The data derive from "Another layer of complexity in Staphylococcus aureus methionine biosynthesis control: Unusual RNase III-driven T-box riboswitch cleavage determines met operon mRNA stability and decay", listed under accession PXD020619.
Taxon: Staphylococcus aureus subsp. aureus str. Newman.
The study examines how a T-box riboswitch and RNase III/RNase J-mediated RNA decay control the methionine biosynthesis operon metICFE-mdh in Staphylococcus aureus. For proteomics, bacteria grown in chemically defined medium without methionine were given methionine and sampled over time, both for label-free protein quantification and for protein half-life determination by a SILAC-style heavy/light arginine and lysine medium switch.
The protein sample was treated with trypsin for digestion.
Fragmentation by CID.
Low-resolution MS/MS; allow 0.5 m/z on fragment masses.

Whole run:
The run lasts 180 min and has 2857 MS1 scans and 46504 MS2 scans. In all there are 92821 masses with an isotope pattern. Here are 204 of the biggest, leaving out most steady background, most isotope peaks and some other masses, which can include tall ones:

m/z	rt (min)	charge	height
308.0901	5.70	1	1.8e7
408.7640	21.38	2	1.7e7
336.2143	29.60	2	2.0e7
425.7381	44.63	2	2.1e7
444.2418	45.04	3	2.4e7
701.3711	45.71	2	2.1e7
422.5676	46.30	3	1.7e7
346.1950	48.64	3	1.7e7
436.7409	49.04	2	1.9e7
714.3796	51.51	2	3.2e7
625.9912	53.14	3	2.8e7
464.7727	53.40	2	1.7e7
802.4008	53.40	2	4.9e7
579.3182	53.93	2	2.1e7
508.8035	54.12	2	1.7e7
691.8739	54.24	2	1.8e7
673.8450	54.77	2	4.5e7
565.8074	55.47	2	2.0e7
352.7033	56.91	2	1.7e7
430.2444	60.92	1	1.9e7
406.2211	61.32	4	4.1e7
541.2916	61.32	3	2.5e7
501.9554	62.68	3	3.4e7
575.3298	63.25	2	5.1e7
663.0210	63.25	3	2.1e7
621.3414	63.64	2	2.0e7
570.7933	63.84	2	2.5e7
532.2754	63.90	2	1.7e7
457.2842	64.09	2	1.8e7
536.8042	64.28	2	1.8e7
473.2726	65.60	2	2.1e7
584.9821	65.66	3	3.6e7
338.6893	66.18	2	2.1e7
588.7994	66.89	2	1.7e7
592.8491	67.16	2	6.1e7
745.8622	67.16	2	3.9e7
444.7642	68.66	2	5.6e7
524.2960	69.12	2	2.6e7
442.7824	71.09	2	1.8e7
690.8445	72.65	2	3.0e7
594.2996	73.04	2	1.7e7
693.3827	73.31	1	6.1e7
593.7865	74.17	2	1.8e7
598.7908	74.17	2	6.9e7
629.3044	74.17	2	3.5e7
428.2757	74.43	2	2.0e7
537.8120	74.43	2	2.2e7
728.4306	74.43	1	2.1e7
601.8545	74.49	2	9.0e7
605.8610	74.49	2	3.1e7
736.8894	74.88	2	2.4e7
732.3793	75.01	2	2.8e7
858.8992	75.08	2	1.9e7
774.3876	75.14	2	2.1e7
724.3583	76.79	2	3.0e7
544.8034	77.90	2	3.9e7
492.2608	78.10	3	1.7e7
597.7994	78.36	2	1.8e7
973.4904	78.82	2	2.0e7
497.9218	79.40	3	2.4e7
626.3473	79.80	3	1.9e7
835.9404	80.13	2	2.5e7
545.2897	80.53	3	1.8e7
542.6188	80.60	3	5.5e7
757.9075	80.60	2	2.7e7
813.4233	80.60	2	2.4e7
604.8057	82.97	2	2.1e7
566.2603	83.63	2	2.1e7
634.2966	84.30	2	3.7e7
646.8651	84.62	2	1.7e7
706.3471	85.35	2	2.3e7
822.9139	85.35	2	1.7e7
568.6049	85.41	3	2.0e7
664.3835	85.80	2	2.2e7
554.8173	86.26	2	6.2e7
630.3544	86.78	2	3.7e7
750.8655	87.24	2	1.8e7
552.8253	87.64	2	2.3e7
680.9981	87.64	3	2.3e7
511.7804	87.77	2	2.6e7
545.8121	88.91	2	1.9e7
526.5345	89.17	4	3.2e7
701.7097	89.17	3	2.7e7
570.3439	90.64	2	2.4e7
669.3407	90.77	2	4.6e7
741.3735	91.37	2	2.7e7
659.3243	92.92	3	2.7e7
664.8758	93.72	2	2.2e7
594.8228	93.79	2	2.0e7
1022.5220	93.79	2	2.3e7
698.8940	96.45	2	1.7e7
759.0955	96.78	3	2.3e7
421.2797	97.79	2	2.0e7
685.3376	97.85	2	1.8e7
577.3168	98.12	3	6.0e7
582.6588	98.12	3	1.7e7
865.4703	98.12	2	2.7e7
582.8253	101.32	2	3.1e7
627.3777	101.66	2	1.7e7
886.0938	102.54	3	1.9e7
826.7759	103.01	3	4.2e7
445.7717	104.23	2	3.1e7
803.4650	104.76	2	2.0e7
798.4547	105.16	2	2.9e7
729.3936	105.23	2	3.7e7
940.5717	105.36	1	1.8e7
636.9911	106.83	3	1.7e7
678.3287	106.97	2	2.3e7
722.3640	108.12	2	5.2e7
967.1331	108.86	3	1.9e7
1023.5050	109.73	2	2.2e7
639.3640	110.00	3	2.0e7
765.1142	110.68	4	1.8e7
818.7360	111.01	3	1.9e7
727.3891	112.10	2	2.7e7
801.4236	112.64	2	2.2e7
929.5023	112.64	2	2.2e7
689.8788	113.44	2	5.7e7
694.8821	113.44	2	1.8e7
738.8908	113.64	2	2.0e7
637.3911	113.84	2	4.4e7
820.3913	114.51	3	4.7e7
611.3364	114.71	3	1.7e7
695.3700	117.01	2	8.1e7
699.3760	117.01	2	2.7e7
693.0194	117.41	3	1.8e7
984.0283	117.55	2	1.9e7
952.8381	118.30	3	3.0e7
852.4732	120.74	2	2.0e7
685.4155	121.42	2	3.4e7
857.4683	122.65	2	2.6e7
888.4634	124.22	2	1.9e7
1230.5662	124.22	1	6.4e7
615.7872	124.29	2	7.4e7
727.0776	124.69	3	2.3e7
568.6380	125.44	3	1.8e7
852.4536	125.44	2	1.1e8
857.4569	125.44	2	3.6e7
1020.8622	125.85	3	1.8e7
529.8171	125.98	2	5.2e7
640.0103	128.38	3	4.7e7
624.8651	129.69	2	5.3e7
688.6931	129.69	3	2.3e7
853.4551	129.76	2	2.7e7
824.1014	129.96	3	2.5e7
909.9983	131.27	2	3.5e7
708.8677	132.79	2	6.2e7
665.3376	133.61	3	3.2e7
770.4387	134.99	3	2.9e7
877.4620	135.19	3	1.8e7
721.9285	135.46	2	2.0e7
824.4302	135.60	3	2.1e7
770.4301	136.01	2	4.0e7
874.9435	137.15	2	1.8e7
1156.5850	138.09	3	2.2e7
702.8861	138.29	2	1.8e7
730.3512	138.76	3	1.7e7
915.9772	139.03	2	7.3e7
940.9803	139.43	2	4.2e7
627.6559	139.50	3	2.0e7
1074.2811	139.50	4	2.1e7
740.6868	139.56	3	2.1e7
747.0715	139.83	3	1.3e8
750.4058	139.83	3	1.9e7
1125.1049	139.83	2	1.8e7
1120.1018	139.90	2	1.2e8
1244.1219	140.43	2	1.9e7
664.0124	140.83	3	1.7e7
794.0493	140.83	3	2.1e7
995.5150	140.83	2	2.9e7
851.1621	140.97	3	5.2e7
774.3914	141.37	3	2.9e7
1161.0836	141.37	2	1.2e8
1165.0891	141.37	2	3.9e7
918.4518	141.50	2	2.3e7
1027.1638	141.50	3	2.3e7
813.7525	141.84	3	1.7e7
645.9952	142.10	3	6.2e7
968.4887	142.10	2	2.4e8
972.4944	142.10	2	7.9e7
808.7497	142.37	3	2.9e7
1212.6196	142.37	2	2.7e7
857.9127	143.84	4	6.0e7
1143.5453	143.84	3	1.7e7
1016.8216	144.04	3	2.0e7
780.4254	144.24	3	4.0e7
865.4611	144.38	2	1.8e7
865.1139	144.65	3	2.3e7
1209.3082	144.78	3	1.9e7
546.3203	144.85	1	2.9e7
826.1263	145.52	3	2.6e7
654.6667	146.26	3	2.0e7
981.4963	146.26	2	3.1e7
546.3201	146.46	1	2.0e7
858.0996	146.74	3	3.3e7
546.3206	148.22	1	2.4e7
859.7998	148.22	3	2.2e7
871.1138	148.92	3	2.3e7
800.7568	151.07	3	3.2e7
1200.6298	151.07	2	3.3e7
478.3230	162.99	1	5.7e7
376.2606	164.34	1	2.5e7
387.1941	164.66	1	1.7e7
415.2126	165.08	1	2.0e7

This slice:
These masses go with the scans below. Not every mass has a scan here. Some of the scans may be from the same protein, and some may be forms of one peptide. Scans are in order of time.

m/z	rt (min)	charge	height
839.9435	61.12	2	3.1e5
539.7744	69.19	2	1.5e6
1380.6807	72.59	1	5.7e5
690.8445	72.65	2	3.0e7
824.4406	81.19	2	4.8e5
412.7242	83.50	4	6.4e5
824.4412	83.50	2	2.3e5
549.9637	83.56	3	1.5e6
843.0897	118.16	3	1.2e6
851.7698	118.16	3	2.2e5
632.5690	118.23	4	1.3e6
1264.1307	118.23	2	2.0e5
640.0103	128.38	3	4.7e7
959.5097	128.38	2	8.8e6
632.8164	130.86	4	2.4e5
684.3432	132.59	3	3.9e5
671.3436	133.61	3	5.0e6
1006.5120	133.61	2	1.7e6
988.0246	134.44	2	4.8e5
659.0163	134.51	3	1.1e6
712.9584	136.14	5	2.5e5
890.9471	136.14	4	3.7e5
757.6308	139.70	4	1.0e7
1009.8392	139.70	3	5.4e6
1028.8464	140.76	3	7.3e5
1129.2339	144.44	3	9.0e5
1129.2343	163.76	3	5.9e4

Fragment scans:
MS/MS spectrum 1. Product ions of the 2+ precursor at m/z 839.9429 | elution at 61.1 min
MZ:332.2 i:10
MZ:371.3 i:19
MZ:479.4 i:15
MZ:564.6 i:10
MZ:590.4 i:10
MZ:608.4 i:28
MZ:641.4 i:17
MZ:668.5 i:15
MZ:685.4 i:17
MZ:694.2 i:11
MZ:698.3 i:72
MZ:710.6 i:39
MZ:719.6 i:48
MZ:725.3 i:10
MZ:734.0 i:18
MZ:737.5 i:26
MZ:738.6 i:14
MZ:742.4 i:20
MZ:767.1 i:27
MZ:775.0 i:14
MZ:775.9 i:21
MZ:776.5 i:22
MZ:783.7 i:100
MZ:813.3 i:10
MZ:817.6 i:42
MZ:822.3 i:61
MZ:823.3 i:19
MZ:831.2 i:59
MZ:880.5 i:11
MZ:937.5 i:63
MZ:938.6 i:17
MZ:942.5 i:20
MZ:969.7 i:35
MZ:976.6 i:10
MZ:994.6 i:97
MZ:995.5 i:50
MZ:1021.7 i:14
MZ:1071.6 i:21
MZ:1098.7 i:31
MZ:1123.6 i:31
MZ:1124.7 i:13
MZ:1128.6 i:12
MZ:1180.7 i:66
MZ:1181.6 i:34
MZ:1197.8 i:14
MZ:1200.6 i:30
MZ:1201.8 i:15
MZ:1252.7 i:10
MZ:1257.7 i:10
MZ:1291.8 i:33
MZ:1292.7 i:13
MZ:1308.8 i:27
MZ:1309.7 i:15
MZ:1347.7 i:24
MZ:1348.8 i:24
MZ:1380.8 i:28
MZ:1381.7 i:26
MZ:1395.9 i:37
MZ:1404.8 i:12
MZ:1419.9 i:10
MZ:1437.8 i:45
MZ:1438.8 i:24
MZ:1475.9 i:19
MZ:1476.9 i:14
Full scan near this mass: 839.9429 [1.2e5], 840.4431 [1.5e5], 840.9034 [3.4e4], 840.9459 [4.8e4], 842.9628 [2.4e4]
Ranking:
* IKEQWGSLEEFK(cam)K (confidence 50%)
* IKEQWGSLEEFKK(cam) (confidence 25%)
These differ only in where the modification sits.
Protein: Superoxide dismutase [Mn/Fe] 1 (sodA, P0A0J1), if the peptide is right
Explained peaks, assuming the first:
- 332.2: y2
- 371.3: b3
- 479.4: y3
- 590.4: y4-H2O
- 608.4: y4
- 668.5: b5-NH3
- 685.4: b5
- 719.6: y11 2+
- 737.5: y5
- 738.6: y5 iso1
- 742.4: b6
- 767.1: b12 2+
- 783.7: y12 2+
- 831.2: precursor-H2O 2+
- 937.5: y7
- 938.6: y7 iso1
- 942.5: b8
- 994.6: y8
- 995.5: y8 iso1
- 1071.6: b9
- 1180.7: y9
- 1181.6: y9 iso1
- 1200.6: b10
- 1308.8: y10
- 1309.7: y10 iso1
- 1347.7: b11
- 1348.8: b11 iso1
- 1437.8: y11
- 1438.8: y11 iso1

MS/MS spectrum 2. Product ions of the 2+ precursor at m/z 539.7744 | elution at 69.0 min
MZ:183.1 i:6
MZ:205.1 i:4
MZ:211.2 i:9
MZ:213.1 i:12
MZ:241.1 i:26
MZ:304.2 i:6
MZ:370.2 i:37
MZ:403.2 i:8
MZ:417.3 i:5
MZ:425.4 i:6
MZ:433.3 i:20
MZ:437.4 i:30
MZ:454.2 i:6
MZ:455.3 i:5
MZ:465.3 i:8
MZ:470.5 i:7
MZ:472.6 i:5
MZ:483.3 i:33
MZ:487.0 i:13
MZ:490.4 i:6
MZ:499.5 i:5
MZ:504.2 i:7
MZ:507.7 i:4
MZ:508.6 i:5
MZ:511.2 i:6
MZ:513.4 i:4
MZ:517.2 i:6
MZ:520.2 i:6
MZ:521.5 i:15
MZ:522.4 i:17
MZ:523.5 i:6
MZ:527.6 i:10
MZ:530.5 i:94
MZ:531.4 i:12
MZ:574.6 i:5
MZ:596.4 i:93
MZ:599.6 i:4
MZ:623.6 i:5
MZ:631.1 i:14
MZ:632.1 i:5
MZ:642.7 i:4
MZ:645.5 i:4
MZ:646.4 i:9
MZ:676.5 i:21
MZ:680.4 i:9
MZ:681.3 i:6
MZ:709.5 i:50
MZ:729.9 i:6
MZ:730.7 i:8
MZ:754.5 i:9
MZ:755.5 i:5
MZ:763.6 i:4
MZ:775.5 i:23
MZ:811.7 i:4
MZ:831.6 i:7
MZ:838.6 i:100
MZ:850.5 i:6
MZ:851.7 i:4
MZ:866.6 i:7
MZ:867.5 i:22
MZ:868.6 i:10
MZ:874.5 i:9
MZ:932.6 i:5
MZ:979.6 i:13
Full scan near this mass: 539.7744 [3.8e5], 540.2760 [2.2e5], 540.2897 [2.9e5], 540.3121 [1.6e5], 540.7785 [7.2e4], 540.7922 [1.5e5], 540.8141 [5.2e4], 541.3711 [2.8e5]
Ranking: not identified

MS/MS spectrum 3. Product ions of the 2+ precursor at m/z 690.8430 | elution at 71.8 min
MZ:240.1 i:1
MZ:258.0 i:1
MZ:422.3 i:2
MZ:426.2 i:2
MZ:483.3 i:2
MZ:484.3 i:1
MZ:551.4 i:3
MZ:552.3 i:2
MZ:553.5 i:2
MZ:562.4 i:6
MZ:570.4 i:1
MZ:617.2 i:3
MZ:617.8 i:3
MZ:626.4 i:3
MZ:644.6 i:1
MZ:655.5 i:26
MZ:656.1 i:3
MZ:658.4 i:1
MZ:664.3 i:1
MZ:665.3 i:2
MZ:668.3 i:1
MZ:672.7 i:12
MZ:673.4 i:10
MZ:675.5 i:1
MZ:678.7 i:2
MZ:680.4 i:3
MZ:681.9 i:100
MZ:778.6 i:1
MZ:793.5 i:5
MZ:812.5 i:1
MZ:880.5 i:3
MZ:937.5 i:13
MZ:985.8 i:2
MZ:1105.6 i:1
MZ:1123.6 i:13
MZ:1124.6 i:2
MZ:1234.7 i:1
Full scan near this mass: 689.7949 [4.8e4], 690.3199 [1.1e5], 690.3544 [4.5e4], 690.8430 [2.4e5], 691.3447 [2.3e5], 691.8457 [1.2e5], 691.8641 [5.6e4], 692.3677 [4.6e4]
Ranking:
* EQWGSLEEFKK (confidence 99%)
Protein: Superoxide dismutase [Mn/Fe] 1 (sodA, P0A0J1)
Explained peaks:
- 240.1: b2-H2O
- 422.3: y3
- 426.2: b3-H2O
- 483.3: b4-H2O
- 551.4: y4
- 562.4: y9 2+
- 626.4: y10 2+
- 673.4: a6
- 680.4: y5
- 681.9: precursor-H2O 2+
- 793.5: y6
- 880.5: y7
- 937.5: y8
- 1105.6: y9-H2O
- 1123.6: y9
- 1124.6: y9 iso1

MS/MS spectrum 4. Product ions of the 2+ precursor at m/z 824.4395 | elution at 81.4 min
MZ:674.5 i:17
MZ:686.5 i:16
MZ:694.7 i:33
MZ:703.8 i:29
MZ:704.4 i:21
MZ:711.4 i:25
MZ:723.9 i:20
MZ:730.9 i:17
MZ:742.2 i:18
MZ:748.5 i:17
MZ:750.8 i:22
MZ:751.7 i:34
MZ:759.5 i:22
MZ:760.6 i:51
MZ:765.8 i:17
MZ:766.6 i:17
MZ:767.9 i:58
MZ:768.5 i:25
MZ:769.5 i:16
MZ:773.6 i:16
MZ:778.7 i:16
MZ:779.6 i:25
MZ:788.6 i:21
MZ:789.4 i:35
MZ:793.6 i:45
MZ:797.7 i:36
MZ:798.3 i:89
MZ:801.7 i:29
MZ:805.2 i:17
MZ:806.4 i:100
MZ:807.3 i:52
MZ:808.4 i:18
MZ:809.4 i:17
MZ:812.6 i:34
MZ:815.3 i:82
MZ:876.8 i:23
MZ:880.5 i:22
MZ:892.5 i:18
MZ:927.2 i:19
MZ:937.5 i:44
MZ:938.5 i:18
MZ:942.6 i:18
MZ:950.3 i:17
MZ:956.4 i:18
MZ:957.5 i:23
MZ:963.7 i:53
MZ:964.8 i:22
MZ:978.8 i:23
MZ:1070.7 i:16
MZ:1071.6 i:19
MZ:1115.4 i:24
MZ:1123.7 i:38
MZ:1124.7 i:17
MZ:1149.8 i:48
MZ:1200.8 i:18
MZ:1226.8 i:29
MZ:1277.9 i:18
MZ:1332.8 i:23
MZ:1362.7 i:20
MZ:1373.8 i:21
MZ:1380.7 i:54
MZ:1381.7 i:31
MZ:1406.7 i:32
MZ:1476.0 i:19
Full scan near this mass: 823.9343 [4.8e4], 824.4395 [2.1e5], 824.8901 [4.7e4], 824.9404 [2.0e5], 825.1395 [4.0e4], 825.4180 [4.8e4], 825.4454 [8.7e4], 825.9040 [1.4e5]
Ranking: not identified

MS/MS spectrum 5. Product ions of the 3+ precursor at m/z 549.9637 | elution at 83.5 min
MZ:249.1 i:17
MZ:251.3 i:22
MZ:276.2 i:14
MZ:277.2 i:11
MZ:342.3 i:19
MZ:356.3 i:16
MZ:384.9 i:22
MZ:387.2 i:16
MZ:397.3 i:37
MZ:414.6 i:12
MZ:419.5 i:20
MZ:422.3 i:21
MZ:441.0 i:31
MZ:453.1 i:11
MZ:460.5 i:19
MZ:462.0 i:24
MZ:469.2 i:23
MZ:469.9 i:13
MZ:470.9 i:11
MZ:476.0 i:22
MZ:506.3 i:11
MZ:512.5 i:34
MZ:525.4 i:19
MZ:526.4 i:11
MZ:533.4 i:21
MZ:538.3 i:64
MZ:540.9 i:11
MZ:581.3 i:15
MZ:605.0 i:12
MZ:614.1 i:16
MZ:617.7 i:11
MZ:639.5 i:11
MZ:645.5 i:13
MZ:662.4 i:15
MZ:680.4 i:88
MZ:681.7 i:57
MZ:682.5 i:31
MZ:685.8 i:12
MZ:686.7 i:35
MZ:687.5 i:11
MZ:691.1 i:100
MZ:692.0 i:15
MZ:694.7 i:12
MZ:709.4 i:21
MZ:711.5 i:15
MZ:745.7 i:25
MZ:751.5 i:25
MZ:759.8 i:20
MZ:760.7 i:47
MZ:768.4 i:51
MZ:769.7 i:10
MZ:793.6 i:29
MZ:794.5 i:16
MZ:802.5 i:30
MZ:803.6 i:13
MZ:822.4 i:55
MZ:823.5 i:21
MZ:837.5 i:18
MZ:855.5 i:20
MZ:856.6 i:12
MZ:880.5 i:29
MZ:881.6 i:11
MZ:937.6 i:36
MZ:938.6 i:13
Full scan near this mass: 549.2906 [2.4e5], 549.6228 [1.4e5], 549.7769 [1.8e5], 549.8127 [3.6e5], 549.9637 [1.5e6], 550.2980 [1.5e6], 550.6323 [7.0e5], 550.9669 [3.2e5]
Compared with scan 3, this peptide measures about 267.20 Da heavier. Recurring here: that scan's y3, y5, y6, y7 and y8.
Ranking:
* (+26)-IKEQWGSLEEFKK (confidence 90%)
Protein: Superoxide dismutase [Mn/Fe] 1 (sodA, P0A0J1)
Explained peaks:
- 251.3: b2-NH3
- 356.3: b5 2+
- 384.9: b6 2+
- 397.3: b3 or y6 2+
- 422.3: y3
- 441.0: y7 2+
- 476.0: b8-H2O 2+
- 525.4: b4
- 533.4: y4-H2O
- 605.0: b10-H2O 2+
- 614.1: b10 2+
- 662.4: y5-H2O
- 680.4: y5
- 691.1: y11 2+
- 711.5: b5
- 751.5: b12 2+
- 768.4: b6
- 793.6: y6
- 794.5: y6 iso1
- 837.5: b7-H2O
- 855.5: b7
- 856.6: b7 iso1
- 880.5: y7
- 881.6: y7 iso1
- 937.6: y8
- 938.6: y8 iso1

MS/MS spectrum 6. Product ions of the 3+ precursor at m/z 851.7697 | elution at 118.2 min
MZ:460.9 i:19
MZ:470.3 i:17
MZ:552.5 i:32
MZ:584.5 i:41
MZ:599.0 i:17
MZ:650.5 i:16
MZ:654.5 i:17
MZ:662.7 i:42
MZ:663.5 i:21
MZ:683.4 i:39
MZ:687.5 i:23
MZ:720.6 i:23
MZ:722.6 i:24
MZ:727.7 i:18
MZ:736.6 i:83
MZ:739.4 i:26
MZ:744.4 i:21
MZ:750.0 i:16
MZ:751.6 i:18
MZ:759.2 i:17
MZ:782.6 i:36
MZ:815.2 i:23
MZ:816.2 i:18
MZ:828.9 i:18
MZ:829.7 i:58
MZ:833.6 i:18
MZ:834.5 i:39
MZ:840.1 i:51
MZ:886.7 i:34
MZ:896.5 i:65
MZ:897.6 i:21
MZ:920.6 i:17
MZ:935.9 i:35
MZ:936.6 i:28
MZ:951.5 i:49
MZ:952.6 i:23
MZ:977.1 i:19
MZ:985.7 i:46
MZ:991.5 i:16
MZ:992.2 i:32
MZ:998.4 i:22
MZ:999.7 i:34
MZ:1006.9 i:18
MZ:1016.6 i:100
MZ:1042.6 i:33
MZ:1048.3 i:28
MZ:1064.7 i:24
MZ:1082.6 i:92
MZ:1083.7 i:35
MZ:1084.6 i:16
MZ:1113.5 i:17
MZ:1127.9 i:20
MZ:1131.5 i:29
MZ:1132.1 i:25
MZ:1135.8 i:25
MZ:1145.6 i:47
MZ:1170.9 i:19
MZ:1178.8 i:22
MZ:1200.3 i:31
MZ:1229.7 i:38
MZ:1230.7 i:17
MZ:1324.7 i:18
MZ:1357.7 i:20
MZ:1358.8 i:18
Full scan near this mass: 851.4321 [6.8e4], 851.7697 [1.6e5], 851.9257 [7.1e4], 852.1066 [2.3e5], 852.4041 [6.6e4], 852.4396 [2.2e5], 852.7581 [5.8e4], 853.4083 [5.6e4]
Ranking:
* YQNK(+8)R(+10)PDYIGAFWNVVNWEK(+8) (confidence 99%)
Protein: Superoxide dismutase [Mn/Fe] 1 (sodA, P0A0J1)
Explained peaks:
- 460.9: b7 2+
- 470.3: y3
- 584.5: y4
- 599.0: b9 2+
- 662.7: b11 2+
- 683.4: y5
- 736.6: b12 2+
- 782.6: y6
- 829.7: b13 2+
- 886.7: b14 2+
- 896.5: y7
- 897.6: y7 iso1
- 920.6: b7
- 935.9: b15 2+
- 985.7: b16 2+
- 1006.9: y16 2+
- 1042.6: b17 2+
- 1082.6: y8
- 1131.5: y18 2+
- 1135.8: b18 2+
- 1200.3: b19 2+
- 1229.7: y9
- 1230.7: y9 iso1
- 1324.7: b11
- 1357.7: y11
- 1358.8: y11 iso1

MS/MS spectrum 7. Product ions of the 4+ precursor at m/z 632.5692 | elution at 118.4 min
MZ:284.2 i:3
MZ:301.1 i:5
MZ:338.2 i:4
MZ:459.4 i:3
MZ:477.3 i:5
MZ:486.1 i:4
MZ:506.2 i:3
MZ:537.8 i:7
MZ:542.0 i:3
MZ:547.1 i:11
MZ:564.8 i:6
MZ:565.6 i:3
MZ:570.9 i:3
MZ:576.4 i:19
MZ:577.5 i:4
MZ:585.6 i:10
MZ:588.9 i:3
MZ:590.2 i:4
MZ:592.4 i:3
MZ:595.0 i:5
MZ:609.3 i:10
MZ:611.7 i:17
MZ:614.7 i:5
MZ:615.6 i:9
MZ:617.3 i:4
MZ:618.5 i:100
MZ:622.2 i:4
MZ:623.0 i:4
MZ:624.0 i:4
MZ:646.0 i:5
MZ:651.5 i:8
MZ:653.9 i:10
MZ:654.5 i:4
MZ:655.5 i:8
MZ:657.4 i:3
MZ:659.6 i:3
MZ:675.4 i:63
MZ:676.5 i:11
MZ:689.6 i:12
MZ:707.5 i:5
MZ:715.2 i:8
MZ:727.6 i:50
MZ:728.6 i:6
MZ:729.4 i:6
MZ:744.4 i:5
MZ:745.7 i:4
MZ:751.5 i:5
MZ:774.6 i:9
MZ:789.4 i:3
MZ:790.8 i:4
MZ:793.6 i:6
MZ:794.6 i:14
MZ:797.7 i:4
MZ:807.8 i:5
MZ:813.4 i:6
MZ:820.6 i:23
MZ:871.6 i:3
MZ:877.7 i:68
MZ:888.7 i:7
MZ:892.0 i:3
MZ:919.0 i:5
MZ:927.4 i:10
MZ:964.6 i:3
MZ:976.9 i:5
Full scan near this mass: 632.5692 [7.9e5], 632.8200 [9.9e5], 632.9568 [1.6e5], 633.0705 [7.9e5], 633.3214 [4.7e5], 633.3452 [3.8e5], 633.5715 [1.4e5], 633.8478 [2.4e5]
Ranking:
* YQNKRPDYIGAFWNVVNWEK (confidence 99%)
Protein: Superoxide dismutase [Mn/Fe] 1 (sodA, P0A0J1)
Explained peaks:
- 576.4: y4
- 577.5: y4 iso1
- 585.6: b14 3+
- 609.3: b10-H2O 2+
- 611.7: y9 2+
- 618.5: b10 2+
- 651.5: b16 3+
- 653.9: b11 2+
- 657.4: y5-H2O
- 675.4: y5
- 676.5: y5 iso1
- 689.6: b17 3+
- 727.6: b12 2+
- 774.6: y6
- 794.6: b19 3+
- 820.6: b13 2+
- 877.7: b14 2+
- 927.4: b15 2+

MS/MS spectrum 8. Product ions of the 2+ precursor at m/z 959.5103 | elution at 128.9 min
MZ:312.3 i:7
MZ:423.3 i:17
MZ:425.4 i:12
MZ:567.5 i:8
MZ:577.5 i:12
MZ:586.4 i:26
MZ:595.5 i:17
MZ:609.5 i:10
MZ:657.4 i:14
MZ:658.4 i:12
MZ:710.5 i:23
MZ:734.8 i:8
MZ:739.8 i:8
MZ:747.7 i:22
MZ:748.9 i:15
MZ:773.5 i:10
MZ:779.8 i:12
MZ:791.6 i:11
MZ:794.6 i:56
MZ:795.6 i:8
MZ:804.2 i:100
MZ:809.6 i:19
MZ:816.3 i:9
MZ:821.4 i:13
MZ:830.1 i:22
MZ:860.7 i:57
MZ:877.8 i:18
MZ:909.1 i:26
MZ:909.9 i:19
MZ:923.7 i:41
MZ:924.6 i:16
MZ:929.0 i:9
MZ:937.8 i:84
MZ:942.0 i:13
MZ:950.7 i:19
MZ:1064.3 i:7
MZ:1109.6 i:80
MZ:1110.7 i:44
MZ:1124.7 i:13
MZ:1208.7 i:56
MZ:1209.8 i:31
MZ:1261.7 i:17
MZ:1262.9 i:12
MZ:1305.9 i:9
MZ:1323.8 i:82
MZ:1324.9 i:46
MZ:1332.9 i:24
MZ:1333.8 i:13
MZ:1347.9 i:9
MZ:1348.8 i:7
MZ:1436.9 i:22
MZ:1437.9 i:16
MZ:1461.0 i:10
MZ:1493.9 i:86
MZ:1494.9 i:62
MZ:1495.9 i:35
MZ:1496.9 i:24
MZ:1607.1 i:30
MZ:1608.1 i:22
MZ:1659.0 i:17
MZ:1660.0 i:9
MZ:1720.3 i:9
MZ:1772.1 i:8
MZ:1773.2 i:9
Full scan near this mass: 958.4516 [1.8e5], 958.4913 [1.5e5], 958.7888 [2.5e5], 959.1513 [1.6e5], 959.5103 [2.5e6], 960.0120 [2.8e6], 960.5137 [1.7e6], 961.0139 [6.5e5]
Ranking:
* TPILGLDVWEHAYYLK (confidence 99%)
Protein: Superoxide dismutase [Mn/Fe] 1 (sodA, P0A0J1)
Explained peaks:
- 312.3: b3
- 423.3: y3
- 425.4: b4
- 567.5: a6
- 577.5: b6-H2O
- 586.4: y4
- 595.5: b6
- 657.4: y5
- 710.5: b7
- 747.7: y12 2+
- 791.6: b8-H2O
- 794.6: y6
- 795.6: y6 iso1
- 804.2: y13 2+
- 809.6: b8
- 830.1: b14 2+
- 860.7: y14 2+
- 909.1: y15 2+
- 923.7: y7
- 924.6: y7 iso1
- 950.7: precursor-H2O 2+
- 1109.6: y8
- 1110.7: y8 iso1
- 1124.7: b10
- 1208.7: y9
- 1209.8: y9 iso1
- 1261.7: b11
- 1262.9: b11 iso1
- 1323.8: y10
- 1324.9: y10 iso1
- 1332.9: b12
- 1333.8: b12 iso1
- 1436.9: y11
- 1437.9: y11 iso1
- 1493.9: y12
- 1494.9: y12 iso1
- 1607.1: y13
- 1608.1: y13 iso1
- 1659.0: b14
- 1660.0: b14 iso1
- 1772.1: b15
- 1773.2: b15 iso1

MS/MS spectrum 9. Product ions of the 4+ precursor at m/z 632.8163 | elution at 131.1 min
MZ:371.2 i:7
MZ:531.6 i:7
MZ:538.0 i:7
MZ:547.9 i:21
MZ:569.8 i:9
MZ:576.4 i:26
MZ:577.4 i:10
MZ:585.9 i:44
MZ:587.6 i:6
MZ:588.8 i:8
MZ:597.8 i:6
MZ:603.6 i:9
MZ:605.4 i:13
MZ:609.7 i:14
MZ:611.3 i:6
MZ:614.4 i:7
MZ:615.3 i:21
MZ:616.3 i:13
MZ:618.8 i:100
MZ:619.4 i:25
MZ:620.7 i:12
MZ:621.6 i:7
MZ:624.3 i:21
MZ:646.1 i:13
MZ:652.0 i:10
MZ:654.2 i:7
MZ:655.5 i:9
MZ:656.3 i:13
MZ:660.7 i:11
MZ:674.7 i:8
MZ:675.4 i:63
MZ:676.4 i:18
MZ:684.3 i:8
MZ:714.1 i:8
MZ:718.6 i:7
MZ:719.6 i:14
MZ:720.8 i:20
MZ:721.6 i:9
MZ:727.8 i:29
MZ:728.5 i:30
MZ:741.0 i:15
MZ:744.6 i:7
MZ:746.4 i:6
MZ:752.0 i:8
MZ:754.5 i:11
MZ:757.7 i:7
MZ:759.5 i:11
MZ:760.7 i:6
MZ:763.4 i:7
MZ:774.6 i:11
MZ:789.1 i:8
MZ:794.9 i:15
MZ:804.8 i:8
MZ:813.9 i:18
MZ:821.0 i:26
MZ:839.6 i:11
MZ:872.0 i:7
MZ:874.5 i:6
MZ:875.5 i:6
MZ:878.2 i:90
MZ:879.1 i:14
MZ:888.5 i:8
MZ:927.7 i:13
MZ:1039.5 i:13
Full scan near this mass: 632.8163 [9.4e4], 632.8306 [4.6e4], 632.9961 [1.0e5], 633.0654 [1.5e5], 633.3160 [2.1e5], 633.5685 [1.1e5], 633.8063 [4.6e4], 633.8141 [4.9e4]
Relative to scan 7, the neutral mass is about 0.99 Da heavier. The peaks in common include that scan's b11 2+, b12 2+, b13 2+, b14 3+, b15 2+, y4 and y5.
Ranking:
* YQN(deam)KRPDYIGAFWNVVNWEK (confidence 55%)
* YQ(deam)NKRPDYIGAFWNVVNWEK (confidence 25%)
These differ only in where the modification sits.
Protein: Superoxide dismutase [Mn/Fe] 1 (sodA, P0A0J1)
Explained peaks, assuming the first:
- 538.0: y8 2+
- 547.9: b13 3+
- 576.4: y4
- 577.4: y4 iso1
- 585.9: b14 3+
- 618.8: b10 2+ or b15 3+
- 654.2: b11 2+
- 675.4: y5
- 676.4: y5 iso1
- 727.8: b12 2+
- 821.0: b13 2+
- 875.5: a7
- 878.2: b14 2+
- 888.5: y7
- 927.7: b15 2+

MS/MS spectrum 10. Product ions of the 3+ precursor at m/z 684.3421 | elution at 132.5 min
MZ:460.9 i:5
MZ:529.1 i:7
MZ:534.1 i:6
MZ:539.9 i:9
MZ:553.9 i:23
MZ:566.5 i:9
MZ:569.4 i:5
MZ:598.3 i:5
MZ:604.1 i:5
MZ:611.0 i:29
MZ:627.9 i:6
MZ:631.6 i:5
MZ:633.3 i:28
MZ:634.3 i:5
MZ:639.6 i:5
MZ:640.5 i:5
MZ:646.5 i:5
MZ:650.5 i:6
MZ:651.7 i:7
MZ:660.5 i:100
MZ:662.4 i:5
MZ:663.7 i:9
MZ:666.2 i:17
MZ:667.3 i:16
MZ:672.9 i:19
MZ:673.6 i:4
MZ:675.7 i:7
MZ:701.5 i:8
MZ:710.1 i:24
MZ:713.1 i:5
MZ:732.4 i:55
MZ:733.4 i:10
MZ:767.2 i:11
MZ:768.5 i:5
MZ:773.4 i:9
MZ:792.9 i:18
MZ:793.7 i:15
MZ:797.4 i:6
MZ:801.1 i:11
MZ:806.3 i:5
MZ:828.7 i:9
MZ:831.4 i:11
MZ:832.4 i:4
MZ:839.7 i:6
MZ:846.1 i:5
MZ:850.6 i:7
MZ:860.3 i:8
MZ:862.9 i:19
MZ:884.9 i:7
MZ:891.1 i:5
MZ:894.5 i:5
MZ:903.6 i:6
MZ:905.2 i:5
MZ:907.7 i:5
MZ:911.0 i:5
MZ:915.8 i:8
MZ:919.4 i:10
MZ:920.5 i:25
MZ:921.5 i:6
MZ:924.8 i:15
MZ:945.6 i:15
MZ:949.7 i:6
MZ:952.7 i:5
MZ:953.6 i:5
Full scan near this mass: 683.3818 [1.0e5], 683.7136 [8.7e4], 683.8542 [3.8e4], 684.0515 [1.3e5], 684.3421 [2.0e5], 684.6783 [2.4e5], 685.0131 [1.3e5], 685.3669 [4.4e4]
Ranking:
* RPDYIGAFWNVVNWE(cam)K (confidence 60%)
* RPDYIGAFWNVVNWEK(cam) (confidence 15%)
These differ only in where the modification sits.
Protein: Superoxide dismutase [Mn/Fe] 1 (sodA, P0A0J1), if the peptide is right
Explained peaks, assuming the first:
- 553.9: b9 2+
- 566.5: y8 2+
- 611.0: b10 2+
- 633.3: y4
- 634.3: y4 iso1
- 660.5: b11 2+
- 710.1: b12 2+
- 732.4: y5
- 733.4: y5 iso1
- 767.2: b13 2+
- 773.4: b7
- 831.4: y6
- 832.4: y6 iso1
- 860.3: b14 2+
- 920.5: b8
- 921.5: b8 iso1
- 945.6: y7

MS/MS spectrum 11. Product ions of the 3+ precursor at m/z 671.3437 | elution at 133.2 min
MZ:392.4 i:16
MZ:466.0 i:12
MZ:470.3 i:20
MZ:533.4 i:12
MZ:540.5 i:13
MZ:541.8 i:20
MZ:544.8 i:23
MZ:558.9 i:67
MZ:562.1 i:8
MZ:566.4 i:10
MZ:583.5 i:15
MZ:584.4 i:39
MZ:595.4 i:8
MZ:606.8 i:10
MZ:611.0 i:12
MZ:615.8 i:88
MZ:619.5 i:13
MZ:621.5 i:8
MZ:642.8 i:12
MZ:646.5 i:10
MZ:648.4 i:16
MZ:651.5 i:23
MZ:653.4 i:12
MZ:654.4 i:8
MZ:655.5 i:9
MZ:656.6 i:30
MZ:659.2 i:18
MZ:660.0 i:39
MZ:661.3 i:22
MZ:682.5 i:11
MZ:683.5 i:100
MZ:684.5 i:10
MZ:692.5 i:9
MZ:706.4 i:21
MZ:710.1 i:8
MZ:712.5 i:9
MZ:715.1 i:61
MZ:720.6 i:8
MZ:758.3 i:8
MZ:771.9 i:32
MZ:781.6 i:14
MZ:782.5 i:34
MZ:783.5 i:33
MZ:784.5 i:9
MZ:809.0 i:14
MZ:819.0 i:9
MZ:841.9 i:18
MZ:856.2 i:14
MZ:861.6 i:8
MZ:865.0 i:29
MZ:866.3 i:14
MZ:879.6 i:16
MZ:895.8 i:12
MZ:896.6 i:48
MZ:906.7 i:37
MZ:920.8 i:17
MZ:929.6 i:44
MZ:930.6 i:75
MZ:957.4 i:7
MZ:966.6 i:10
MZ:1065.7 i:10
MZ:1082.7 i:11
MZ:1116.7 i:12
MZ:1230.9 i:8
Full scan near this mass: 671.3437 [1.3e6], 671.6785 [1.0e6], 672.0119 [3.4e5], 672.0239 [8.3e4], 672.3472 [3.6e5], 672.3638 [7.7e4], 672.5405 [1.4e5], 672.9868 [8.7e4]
Compared with scan 6, this peptide measures about 541.28 Da lighter. Recurring here: scan 6's y3, y4, y5, y6, y7 and y8. Shifted by that mass, divided by the ion's charge: that scan's b11 2+ to 392.4 (b7 2+ here), b12 2+ to 466.0 (b8 2+ here), b13 2+ to 558.9 (b9 2+ here), b16 2+ to 715.1 (b12 2+ here), b17 2+ to 771.9 (b13 2+ here).
Ranking:
* R(+10)PDYIGAFWNVVNWEK(+8) (confidence 99%)
Protein: Superoxide dismutase [Mn/Fe] 1 (sodA, P0A0J1)
Explained peaks:
- 392.4: b7 2+
- 466.0: b8 2+
- 470.3: y3
- 541.8: y8 2+
- 558.9: b9 2+
- 566.4: y4-H2O
- 584.4: y4
- 615.8: b10 2+ or y9 2+
- 655.5: b5
- 656.6: b11-H2O 2+
- 683.5: y5
- 712.5: b6
- 715.1: b12 2+
- 771.9: b13 2+
- 782.5: y6
- 856.2: b14-H2O 2+
- 865.0: b14 2+
- 879.6: y7-NH3
- 896.6: y7
- 929.6: b15 2+
- 930.6: b8
- 1082.7: y8
- 1116.7: b9
- 1230.9: b10

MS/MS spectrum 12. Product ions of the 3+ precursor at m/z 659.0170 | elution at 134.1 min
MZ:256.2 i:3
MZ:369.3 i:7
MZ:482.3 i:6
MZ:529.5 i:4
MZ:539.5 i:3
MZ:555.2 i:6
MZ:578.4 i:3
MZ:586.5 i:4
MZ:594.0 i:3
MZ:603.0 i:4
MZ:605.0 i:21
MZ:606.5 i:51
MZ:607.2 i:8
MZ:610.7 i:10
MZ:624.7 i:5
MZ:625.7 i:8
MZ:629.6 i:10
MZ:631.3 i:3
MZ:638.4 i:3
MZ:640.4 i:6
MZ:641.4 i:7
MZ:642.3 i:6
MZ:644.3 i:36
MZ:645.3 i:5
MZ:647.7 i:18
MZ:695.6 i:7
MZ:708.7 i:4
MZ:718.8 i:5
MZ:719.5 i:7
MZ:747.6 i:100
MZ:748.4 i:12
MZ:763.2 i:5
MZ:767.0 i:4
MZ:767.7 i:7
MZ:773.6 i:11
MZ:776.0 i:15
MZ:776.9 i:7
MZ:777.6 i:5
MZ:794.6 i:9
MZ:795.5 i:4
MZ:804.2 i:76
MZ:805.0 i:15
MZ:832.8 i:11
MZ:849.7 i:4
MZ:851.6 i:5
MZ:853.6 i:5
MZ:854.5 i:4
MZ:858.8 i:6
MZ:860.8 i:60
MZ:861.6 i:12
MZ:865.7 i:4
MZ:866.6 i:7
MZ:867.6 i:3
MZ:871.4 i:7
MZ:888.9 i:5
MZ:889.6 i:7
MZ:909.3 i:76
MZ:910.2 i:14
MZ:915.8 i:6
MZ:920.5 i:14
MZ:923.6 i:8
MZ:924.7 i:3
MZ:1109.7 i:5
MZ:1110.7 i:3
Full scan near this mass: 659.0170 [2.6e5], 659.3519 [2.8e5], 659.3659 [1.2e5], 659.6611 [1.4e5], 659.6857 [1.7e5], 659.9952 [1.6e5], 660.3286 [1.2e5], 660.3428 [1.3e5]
Against scan 8, this peptide measures about 57.02 Da heavier. Shared peaks include that scan's y4, y6, y7, y8, y12 2+, y13 2+, y14 2+ and y15 2+. Shifted by that mass, divided by the ion's charge: scan 8's b3 to 369.3, b8 to 866.6, b14 2+ to 858.8.
Ranking:
* (cam)-TPILGLDVWEHAYYLK (confidence 85%)
Protein: Superoxide dismutase [Mn/Fe] 1 (sodA, P0A0J1)
Explained peaks:
- 256.2: b2
- 369.3: b3
- 539.5: b5
- 586.5: y4
- 605.0: y9 2+
- 606.5: y15 3+
- 640.4: y5-NH3
- 695.6: b12 2+
- 747.6: y12 2+
- 794.6: y6
- 795.5: y6 iso1
- 804.2: y13 2+
- 858.8: b14 2+
- 860.8: y14 2+
- 866.6: b8
- 867.6: b8 iso1
- 909.3: y15 2+
- 923.6: y7
- 924.7: y7 iso1
- 1109.7: y8
- 1110.7: y8 iso1

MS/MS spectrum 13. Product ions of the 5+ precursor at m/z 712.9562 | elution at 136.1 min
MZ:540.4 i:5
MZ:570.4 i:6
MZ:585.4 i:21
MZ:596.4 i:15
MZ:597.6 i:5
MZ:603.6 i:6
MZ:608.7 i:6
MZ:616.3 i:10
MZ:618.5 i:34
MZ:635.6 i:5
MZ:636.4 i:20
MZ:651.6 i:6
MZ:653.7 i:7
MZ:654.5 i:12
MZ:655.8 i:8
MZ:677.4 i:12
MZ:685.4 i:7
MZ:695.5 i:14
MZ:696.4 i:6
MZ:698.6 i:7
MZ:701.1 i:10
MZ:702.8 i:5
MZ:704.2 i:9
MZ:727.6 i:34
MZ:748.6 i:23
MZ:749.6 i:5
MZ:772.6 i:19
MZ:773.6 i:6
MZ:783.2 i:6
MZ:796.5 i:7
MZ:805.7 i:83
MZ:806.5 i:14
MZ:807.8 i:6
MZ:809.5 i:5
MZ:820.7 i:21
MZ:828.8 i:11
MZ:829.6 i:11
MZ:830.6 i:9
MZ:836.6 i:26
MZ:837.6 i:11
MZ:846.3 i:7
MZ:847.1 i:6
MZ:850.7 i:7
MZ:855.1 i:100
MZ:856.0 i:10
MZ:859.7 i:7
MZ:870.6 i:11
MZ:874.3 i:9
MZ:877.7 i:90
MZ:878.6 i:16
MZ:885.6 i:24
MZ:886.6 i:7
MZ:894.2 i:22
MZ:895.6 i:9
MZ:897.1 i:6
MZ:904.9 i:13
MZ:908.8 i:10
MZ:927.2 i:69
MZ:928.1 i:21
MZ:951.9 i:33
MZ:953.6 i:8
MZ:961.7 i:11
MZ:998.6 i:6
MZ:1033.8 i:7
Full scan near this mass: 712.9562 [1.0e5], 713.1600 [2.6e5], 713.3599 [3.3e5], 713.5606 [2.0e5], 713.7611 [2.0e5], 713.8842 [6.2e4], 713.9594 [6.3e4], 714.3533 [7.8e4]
Relative to scan 7, this peptide measures about 1033.50 Da heavier. Recurring here: that scan's b12 2+, b14 2+ and b15 2+.
Ranking:
* YQNKRPDYIGAFWNVVNWEKVDELYNATK (confidence 99%)
Protein: Superoxide dismutase [Mn/Fe] 1 (sodA, P0A0J1)
Explained peaks:
- 596.4: y5
- 618.5: b10 2+ or b15 3+
- 727.6: b12 2+
- 748.6: y12 2+
- 805.7: y13 2+
- 855.1: y14 2+
- 877.7: b14 2+
- 904.9: y15 2+
- 927.2: b15 2+
- 951.9: b23 3+ or y24-H2O 3+
- 953.6: y8
- 961.7: y16 2+

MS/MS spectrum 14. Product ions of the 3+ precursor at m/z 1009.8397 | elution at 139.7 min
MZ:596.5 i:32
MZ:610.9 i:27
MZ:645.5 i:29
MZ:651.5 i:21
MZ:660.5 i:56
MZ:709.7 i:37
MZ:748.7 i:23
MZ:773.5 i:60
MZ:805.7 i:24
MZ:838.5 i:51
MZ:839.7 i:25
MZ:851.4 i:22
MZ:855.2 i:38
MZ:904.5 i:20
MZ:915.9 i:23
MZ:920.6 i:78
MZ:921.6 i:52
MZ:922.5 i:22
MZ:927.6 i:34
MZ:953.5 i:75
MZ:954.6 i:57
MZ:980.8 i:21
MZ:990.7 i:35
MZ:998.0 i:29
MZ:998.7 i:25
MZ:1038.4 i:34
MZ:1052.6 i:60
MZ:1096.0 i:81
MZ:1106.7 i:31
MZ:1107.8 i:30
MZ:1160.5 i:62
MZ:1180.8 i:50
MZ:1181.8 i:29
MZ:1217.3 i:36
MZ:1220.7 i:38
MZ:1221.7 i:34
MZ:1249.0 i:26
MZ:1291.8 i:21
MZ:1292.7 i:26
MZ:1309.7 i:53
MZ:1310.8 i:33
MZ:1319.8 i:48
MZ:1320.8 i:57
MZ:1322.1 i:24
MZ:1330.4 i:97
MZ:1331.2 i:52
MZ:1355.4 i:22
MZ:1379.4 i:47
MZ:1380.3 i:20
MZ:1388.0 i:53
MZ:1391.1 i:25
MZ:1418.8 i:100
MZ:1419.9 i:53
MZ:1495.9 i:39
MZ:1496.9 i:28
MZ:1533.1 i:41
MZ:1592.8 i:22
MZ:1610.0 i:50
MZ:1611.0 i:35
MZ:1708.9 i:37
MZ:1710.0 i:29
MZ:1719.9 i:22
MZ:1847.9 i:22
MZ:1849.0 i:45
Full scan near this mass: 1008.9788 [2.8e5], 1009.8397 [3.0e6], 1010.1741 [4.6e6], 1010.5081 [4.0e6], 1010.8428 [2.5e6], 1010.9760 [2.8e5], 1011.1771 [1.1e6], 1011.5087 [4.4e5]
Relative to scan 13, the neutral mass is about 533.25 Da lighter. Shared peaks include that scan's y5, y8, y12 2+, y13 2+, y14 2+ and y15 2+. Moved by the same mass, divided by the ion's charge: scan 13's b14 2+ to 610.9 (b10 2+ here), b15 2+ to 660.5 (b11 2+ here).
Ranking:
* RPDYIGAFWNVVNWEKVDELYNATK (confidence 99%)
Protein: Superoxide dismutase [Mn/Fe] 1 (sodA, P0A0J1)
Explained peaks:
- 596.5: y5
- 610.9: b10 2+
- 645.5: b5
- 660.5: b11 2+
- 709.7: y6 or b12 2+
- 748.7: y12 2+
- 773.5: b7
- 805.7: y13 2+
- 838.5: y7
- 839.7: y7 iso1
- 855.2: y14 2+
- 904.5: y15 2+
- 920.6: b8
- 921.6: b8 iso1
- 927.6: b23 3+
- 953.5: y8
- 954.6: y8 iso1
- 1038.4: b17 2+
- 1052.6: y9
- 1096.0: b18 2+
- 1106.7: b9
- 1160.5: b19 2+
- 1180.8: y10
- 1181.8: y10 iso1
- 1220.7: b10
- 1221.7: b10 iso1
- 1249.0: y21 2+
- 1291.8: y11-H2O or a11
- 1292.7: y11-NH3
- 1309.7: y11
- 1310.8: y11 iso1
- 1319.8: b11
- 1330.4: y22 2+
- 1355.4: b22 2+
- 1388.0: y23 2+
- 1391.1: b23 2+
- 1418.8: b12
- 1419.9: b12 iso1
- 1495.9: y12
- 1496.9: y12 iso1
- 1592.8: y13-NH3
- 1610.0: y13
- 1611.0: y13 iso1
- 1708.9: y14
- 1710.0: y14 iso1
- 1847.9: b15

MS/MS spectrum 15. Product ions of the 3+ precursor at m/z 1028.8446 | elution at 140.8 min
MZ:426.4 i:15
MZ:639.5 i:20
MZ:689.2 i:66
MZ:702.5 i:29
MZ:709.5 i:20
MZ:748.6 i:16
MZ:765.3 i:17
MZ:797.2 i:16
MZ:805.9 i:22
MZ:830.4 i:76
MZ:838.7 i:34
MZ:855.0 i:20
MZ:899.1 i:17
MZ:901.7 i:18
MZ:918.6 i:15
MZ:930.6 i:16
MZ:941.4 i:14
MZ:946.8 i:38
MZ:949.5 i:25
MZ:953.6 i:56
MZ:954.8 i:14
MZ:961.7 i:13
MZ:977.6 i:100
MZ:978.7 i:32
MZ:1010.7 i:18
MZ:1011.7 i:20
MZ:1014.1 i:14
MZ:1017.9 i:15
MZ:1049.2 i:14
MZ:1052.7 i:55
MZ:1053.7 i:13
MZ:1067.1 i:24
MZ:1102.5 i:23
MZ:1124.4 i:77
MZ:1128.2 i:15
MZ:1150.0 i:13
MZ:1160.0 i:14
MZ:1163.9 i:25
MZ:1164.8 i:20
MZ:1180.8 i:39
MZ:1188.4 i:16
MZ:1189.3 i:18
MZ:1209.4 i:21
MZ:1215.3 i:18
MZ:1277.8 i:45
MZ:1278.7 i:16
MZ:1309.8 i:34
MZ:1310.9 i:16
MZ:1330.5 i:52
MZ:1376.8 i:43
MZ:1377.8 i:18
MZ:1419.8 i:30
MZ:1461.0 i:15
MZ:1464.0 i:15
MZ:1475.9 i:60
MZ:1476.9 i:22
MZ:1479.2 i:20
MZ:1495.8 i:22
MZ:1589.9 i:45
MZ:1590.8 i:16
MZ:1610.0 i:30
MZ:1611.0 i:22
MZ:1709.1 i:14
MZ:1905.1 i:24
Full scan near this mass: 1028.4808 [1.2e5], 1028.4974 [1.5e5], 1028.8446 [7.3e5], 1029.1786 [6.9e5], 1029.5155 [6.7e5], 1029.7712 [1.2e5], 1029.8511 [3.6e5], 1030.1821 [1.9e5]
Against scan 14, the neutral mass is about 57.01 Da heavier. Shared peaks include scan 14's y11, y12, y12 2+, y13, y13 2+, y14, y14 2+ and y22 2+. Shifted by that mass, divided by the ion's charge: that scan's b5 to 702.5, b8 to 977.6, b10 to 1277.8, b10 2+ to 639.5, b11 to 1376.8.
Ranking:
* (cam)-RPDYIGAFWNVVNWEKVDELYNATK (confidence 55%)
Protein: Superoxide dismutase [Mn/Fe] 1 (sodA, P0A0J1), if the peptide is right
Explained peaks:
- 426.4: b3
- 639.5: b10 2+
- 689.2: b11 2+
- 702.5: b5
- 709.5: y6
- 748.6: y12 2+
- 805.9: y13 2+
- 838.7: y7
- 855.0: y14 2+
- 946.8: b23 3+
- 953.6: y8
- 961.7: y16 2+
- 977.6: b8
- 978.7: b8 iso1
- 1052.7: y9
- 1053.7: y9 iso1
- 1124.4: b18 2+
- 1128.2: y18 2+
- 1163.9: y19 2+ or b9
- 1180.8: y10
- 1277.8: b10
- 1278.7: b10 iso1
- 1309.8: y11
- 1310.9: y11 iso1
- 1330.5: y22 2+
- 1376.8: b11
- 1377.8: b11 iso1
- 1461.0: b24-H2O 2+
- 1475.9: b12
- 1476.9: b12 iso1
- 1495.8: y12
- 1589.9: b13
- 1590.8: b13 iso1
- 1610.0: y13
- 1611.0: y13 iso1
- 1709.1: y14
- 1905.1: b15 or y16-NH3

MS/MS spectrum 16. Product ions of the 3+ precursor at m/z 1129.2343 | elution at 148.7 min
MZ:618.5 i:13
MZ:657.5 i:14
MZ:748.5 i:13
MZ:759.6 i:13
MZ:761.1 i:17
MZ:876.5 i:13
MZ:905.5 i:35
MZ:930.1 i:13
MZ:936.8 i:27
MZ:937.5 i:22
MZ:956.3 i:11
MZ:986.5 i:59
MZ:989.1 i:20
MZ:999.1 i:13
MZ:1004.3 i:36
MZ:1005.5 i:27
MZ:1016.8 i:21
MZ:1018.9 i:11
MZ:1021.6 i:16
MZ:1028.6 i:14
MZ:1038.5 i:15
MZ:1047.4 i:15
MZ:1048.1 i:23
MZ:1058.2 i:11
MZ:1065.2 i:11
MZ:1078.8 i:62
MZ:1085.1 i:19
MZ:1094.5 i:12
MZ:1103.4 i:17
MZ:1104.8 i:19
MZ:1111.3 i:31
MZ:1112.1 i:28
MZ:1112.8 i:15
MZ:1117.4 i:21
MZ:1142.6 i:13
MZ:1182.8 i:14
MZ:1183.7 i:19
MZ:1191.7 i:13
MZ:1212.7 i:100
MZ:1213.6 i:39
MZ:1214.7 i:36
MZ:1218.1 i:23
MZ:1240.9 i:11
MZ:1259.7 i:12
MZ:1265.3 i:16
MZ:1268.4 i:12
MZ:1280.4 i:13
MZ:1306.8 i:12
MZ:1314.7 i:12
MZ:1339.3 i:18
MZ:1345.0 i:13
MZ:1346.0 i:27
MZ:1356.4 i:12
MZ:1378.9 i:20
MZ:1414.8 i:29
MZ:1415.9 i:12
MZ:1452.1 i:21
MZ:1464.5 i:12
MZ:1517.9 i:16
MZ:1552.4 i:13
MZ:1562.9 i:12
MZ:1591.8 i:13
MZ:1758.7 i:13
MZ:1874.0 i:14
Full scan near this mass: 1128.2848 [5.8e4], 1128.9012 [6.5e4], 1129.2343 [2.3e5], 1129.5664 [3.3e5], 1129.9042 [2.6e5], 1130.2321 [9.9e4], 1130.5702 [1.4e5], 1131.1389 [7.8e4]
Ranking:
* FGSGWAWLVVNN(deam)GQLEIVTTPNQDNPLTEGK (confidence 45%)
* FGSGWAWLVVNNGQLEIVTTPNQDN(deam)PLTEGK (confidence 10%)
* FGSGWAWLVVNN(deam)GQLEIVTTPNQDNPITEGK (confidence 10%)
* FGSGWAWLVVNNGQLEIVTTPNQDNPLTEGK as its M+1 isotope (confidence 5%)
Protein: Superoxide dismutase [Mn/Fe] 1 (sodA, P0A0J1), if the peptide is right
Explained peaks, assuming the first:
- 657.5: y12 2+
- 905.5: b8
- 937.5: b17 2+
- 986.5: b18 2+
- 999.1: y18 2+
- 1004.3: b9
- 1005.5: b9 iso1
- 1078.8: b20-H2O 2+
- 1085.1: y20 2+
- 1191.7: y22 2+
- 1212.7: y11
- 1213.6: y11 iso1
- 1314.7: b24 2+ or b12-H2O
- 1414.8: y13
- 1415.9: y13 iso1
- 1517.9: b14

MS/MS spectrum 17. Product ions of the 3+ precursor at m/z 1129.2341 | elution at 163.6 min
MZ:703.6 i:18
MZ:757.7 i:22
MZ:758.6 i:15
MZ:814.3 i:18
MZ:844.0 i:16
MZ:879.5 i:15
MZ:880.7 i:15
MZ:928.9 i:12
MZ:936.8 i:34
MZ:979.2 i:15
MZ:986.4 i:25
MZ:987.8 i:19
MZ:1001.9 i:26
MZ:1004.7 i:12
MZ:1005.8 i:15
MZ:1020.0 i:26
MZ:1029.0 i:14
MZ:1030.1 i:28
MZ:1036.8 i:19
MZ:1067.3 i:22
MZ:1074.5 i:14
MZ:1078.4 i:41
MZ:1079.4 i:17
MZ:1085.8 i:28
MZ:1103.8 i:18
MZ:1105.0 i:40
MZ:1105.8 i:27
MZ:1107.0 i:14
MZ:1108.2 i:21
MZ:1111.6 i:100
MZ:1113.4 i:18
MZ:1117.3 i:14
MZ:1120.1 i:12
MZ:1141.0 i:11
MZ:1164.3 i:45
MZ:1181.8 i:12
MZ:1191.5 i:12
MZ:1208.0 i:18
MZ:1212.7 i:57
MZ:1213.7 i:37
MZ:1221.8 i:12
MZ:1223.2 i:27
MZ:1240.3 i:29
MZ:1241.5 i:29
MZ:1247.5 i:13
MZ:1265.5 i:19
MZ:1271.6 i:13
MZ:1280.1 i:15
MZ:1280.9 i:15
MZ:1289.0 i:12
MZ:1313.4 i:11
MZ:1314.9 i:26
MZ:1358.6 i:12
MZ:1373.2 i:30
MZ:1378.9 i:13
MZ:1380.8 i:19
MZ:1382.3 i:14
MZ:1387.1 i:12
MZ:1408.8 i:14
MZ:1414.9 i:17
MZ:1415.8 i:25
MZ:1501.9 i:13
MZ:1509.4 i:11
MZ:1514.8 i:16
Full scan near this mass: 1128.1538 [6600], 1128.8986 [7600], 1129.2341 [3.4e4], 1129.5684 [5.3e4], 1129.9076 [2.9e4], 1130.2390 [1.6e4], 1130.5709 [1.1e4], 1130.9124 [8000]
Ranking:
* FGSGWAWLVVNNGQLEIVTTPNQDNPLTEGK as its M+1 isotope (confidence 30%)
* FGSGWAWLVVNN(deam)GQLEIVTTPNQDNPLTEGK (confidence 15%)
* FGSGWAWLVVNNGQLEIVTTPN(deam)QDNPLTEGK (confidence 5%)
Protein: Superoxide dismutase [Mn/Fe] 1 (sodA, P0A0J1), if the peptide is right
Explained peaks, assuming the first:
- 814.3: y15 2+
- 936.8: b17 2+
- 1036.8: b19 2+
- 1078.4: b20-H2O 2+
- 1191.5: y22 2+
- 1212.7: y11
- 1213.7: y11 iso1

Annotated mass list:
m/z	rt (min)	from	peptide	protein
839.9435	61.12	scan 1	IKEQWGSLEEFK(cam)K (uncertain)	sodA, if the peptide is right
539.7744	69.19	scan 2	no label	-
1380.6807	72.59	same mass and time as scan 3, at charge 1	EQWGSLEEFKK	sodA
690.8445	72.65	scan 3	EQWGSLEEFKK	sodA
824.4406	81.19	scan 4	no label	-
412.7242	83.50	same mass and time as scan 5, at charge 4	(+26)-IKEQWGSLEEFKK	sodA
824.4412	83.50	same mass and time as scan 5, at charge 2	(+26)-IKEQWGSLEEFKK	sodA
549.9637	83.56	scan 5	(+26)-IKEQWGSLEEFKK	sodA
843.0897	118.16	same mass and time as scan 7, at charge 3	YQNKRPDYIGAFWNVVNWEK	sodA
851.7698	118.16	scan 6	YQNK(+8)R(+10)PDYIGAFWNVVNWEK(+8)	sodA
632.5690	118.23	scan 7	YQNKRPDYIGAFWNVVNWEK	sodA
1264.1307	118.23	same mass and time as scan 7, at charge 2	YQNKRPDYIGAFWNVVNWEK	sodA
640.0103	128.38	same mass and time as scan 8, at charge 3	TPILGLDVWEHAYYLK	sodA
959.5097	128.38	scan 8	TPILGLDVWEHAYYLK	sodA
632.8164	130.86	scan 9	YQN(deam)KRPDYIGAFWNVVNWEK (site uncertain)	sodA
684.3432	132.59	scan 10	RPDYIGAFWNVVNWE(cam)K (uncertain)	sodA, if the peptide is right
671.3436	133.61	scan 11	R(+10)PDYIGAFWNVVNWEK(+8)	sodA
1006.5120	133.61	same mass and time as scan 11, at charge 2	R(+10)PDYIGAFWNVVNWEK(+8)	sodA
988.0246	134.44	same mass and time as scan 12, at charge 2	(cam)-TPILGLDVWEHAYYLK	sodA
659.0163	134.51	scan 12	(cam)-TPILGLDVWEHAYYLK	sodA
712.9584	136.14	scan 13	YQNKRPDYIGAFWNVVNWEKVDELYNATK	sodA
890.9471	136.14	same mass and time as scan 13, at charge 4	YQNKRPDYIGAFWNVVNWEKVDELYNATK	sodA
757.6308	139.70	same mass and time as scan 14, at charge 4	RPDYIGAFWNVVNWEKVDELYNATK	sodA
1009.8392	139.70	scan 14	RPDYIGAFWNVVNWEKVDELYNATK	sodA
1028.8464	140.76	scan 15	(cam)-RPDYIGAFWNVVNWEKVDELYNATK (uncertain)	sodA, if the peptide is right
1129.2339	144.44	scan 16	FGSGWAWLVVNN(deam)GQLEIVTTPNQDNPLTEGK (only a guess)	sodA, if the peptide is right
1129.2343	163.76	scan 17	FGSGWAWLVVNNGQLEIVTTPNQDNPLTEGK as its M+1 isotope (only a guess)	sodA, if the peptide is right

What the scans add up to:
- Scans 3, 5, 6, 7, 8, 9, 11, 12, 13 and 14: 7 peptides of Superoxide dismutase [Mn/Fe] 1 (sodA, P0A0J1). These scans cover residues 102-114 and 155-199 of its 199 residues. Scans 1, 10, 15, 16 and 17 may belong here too.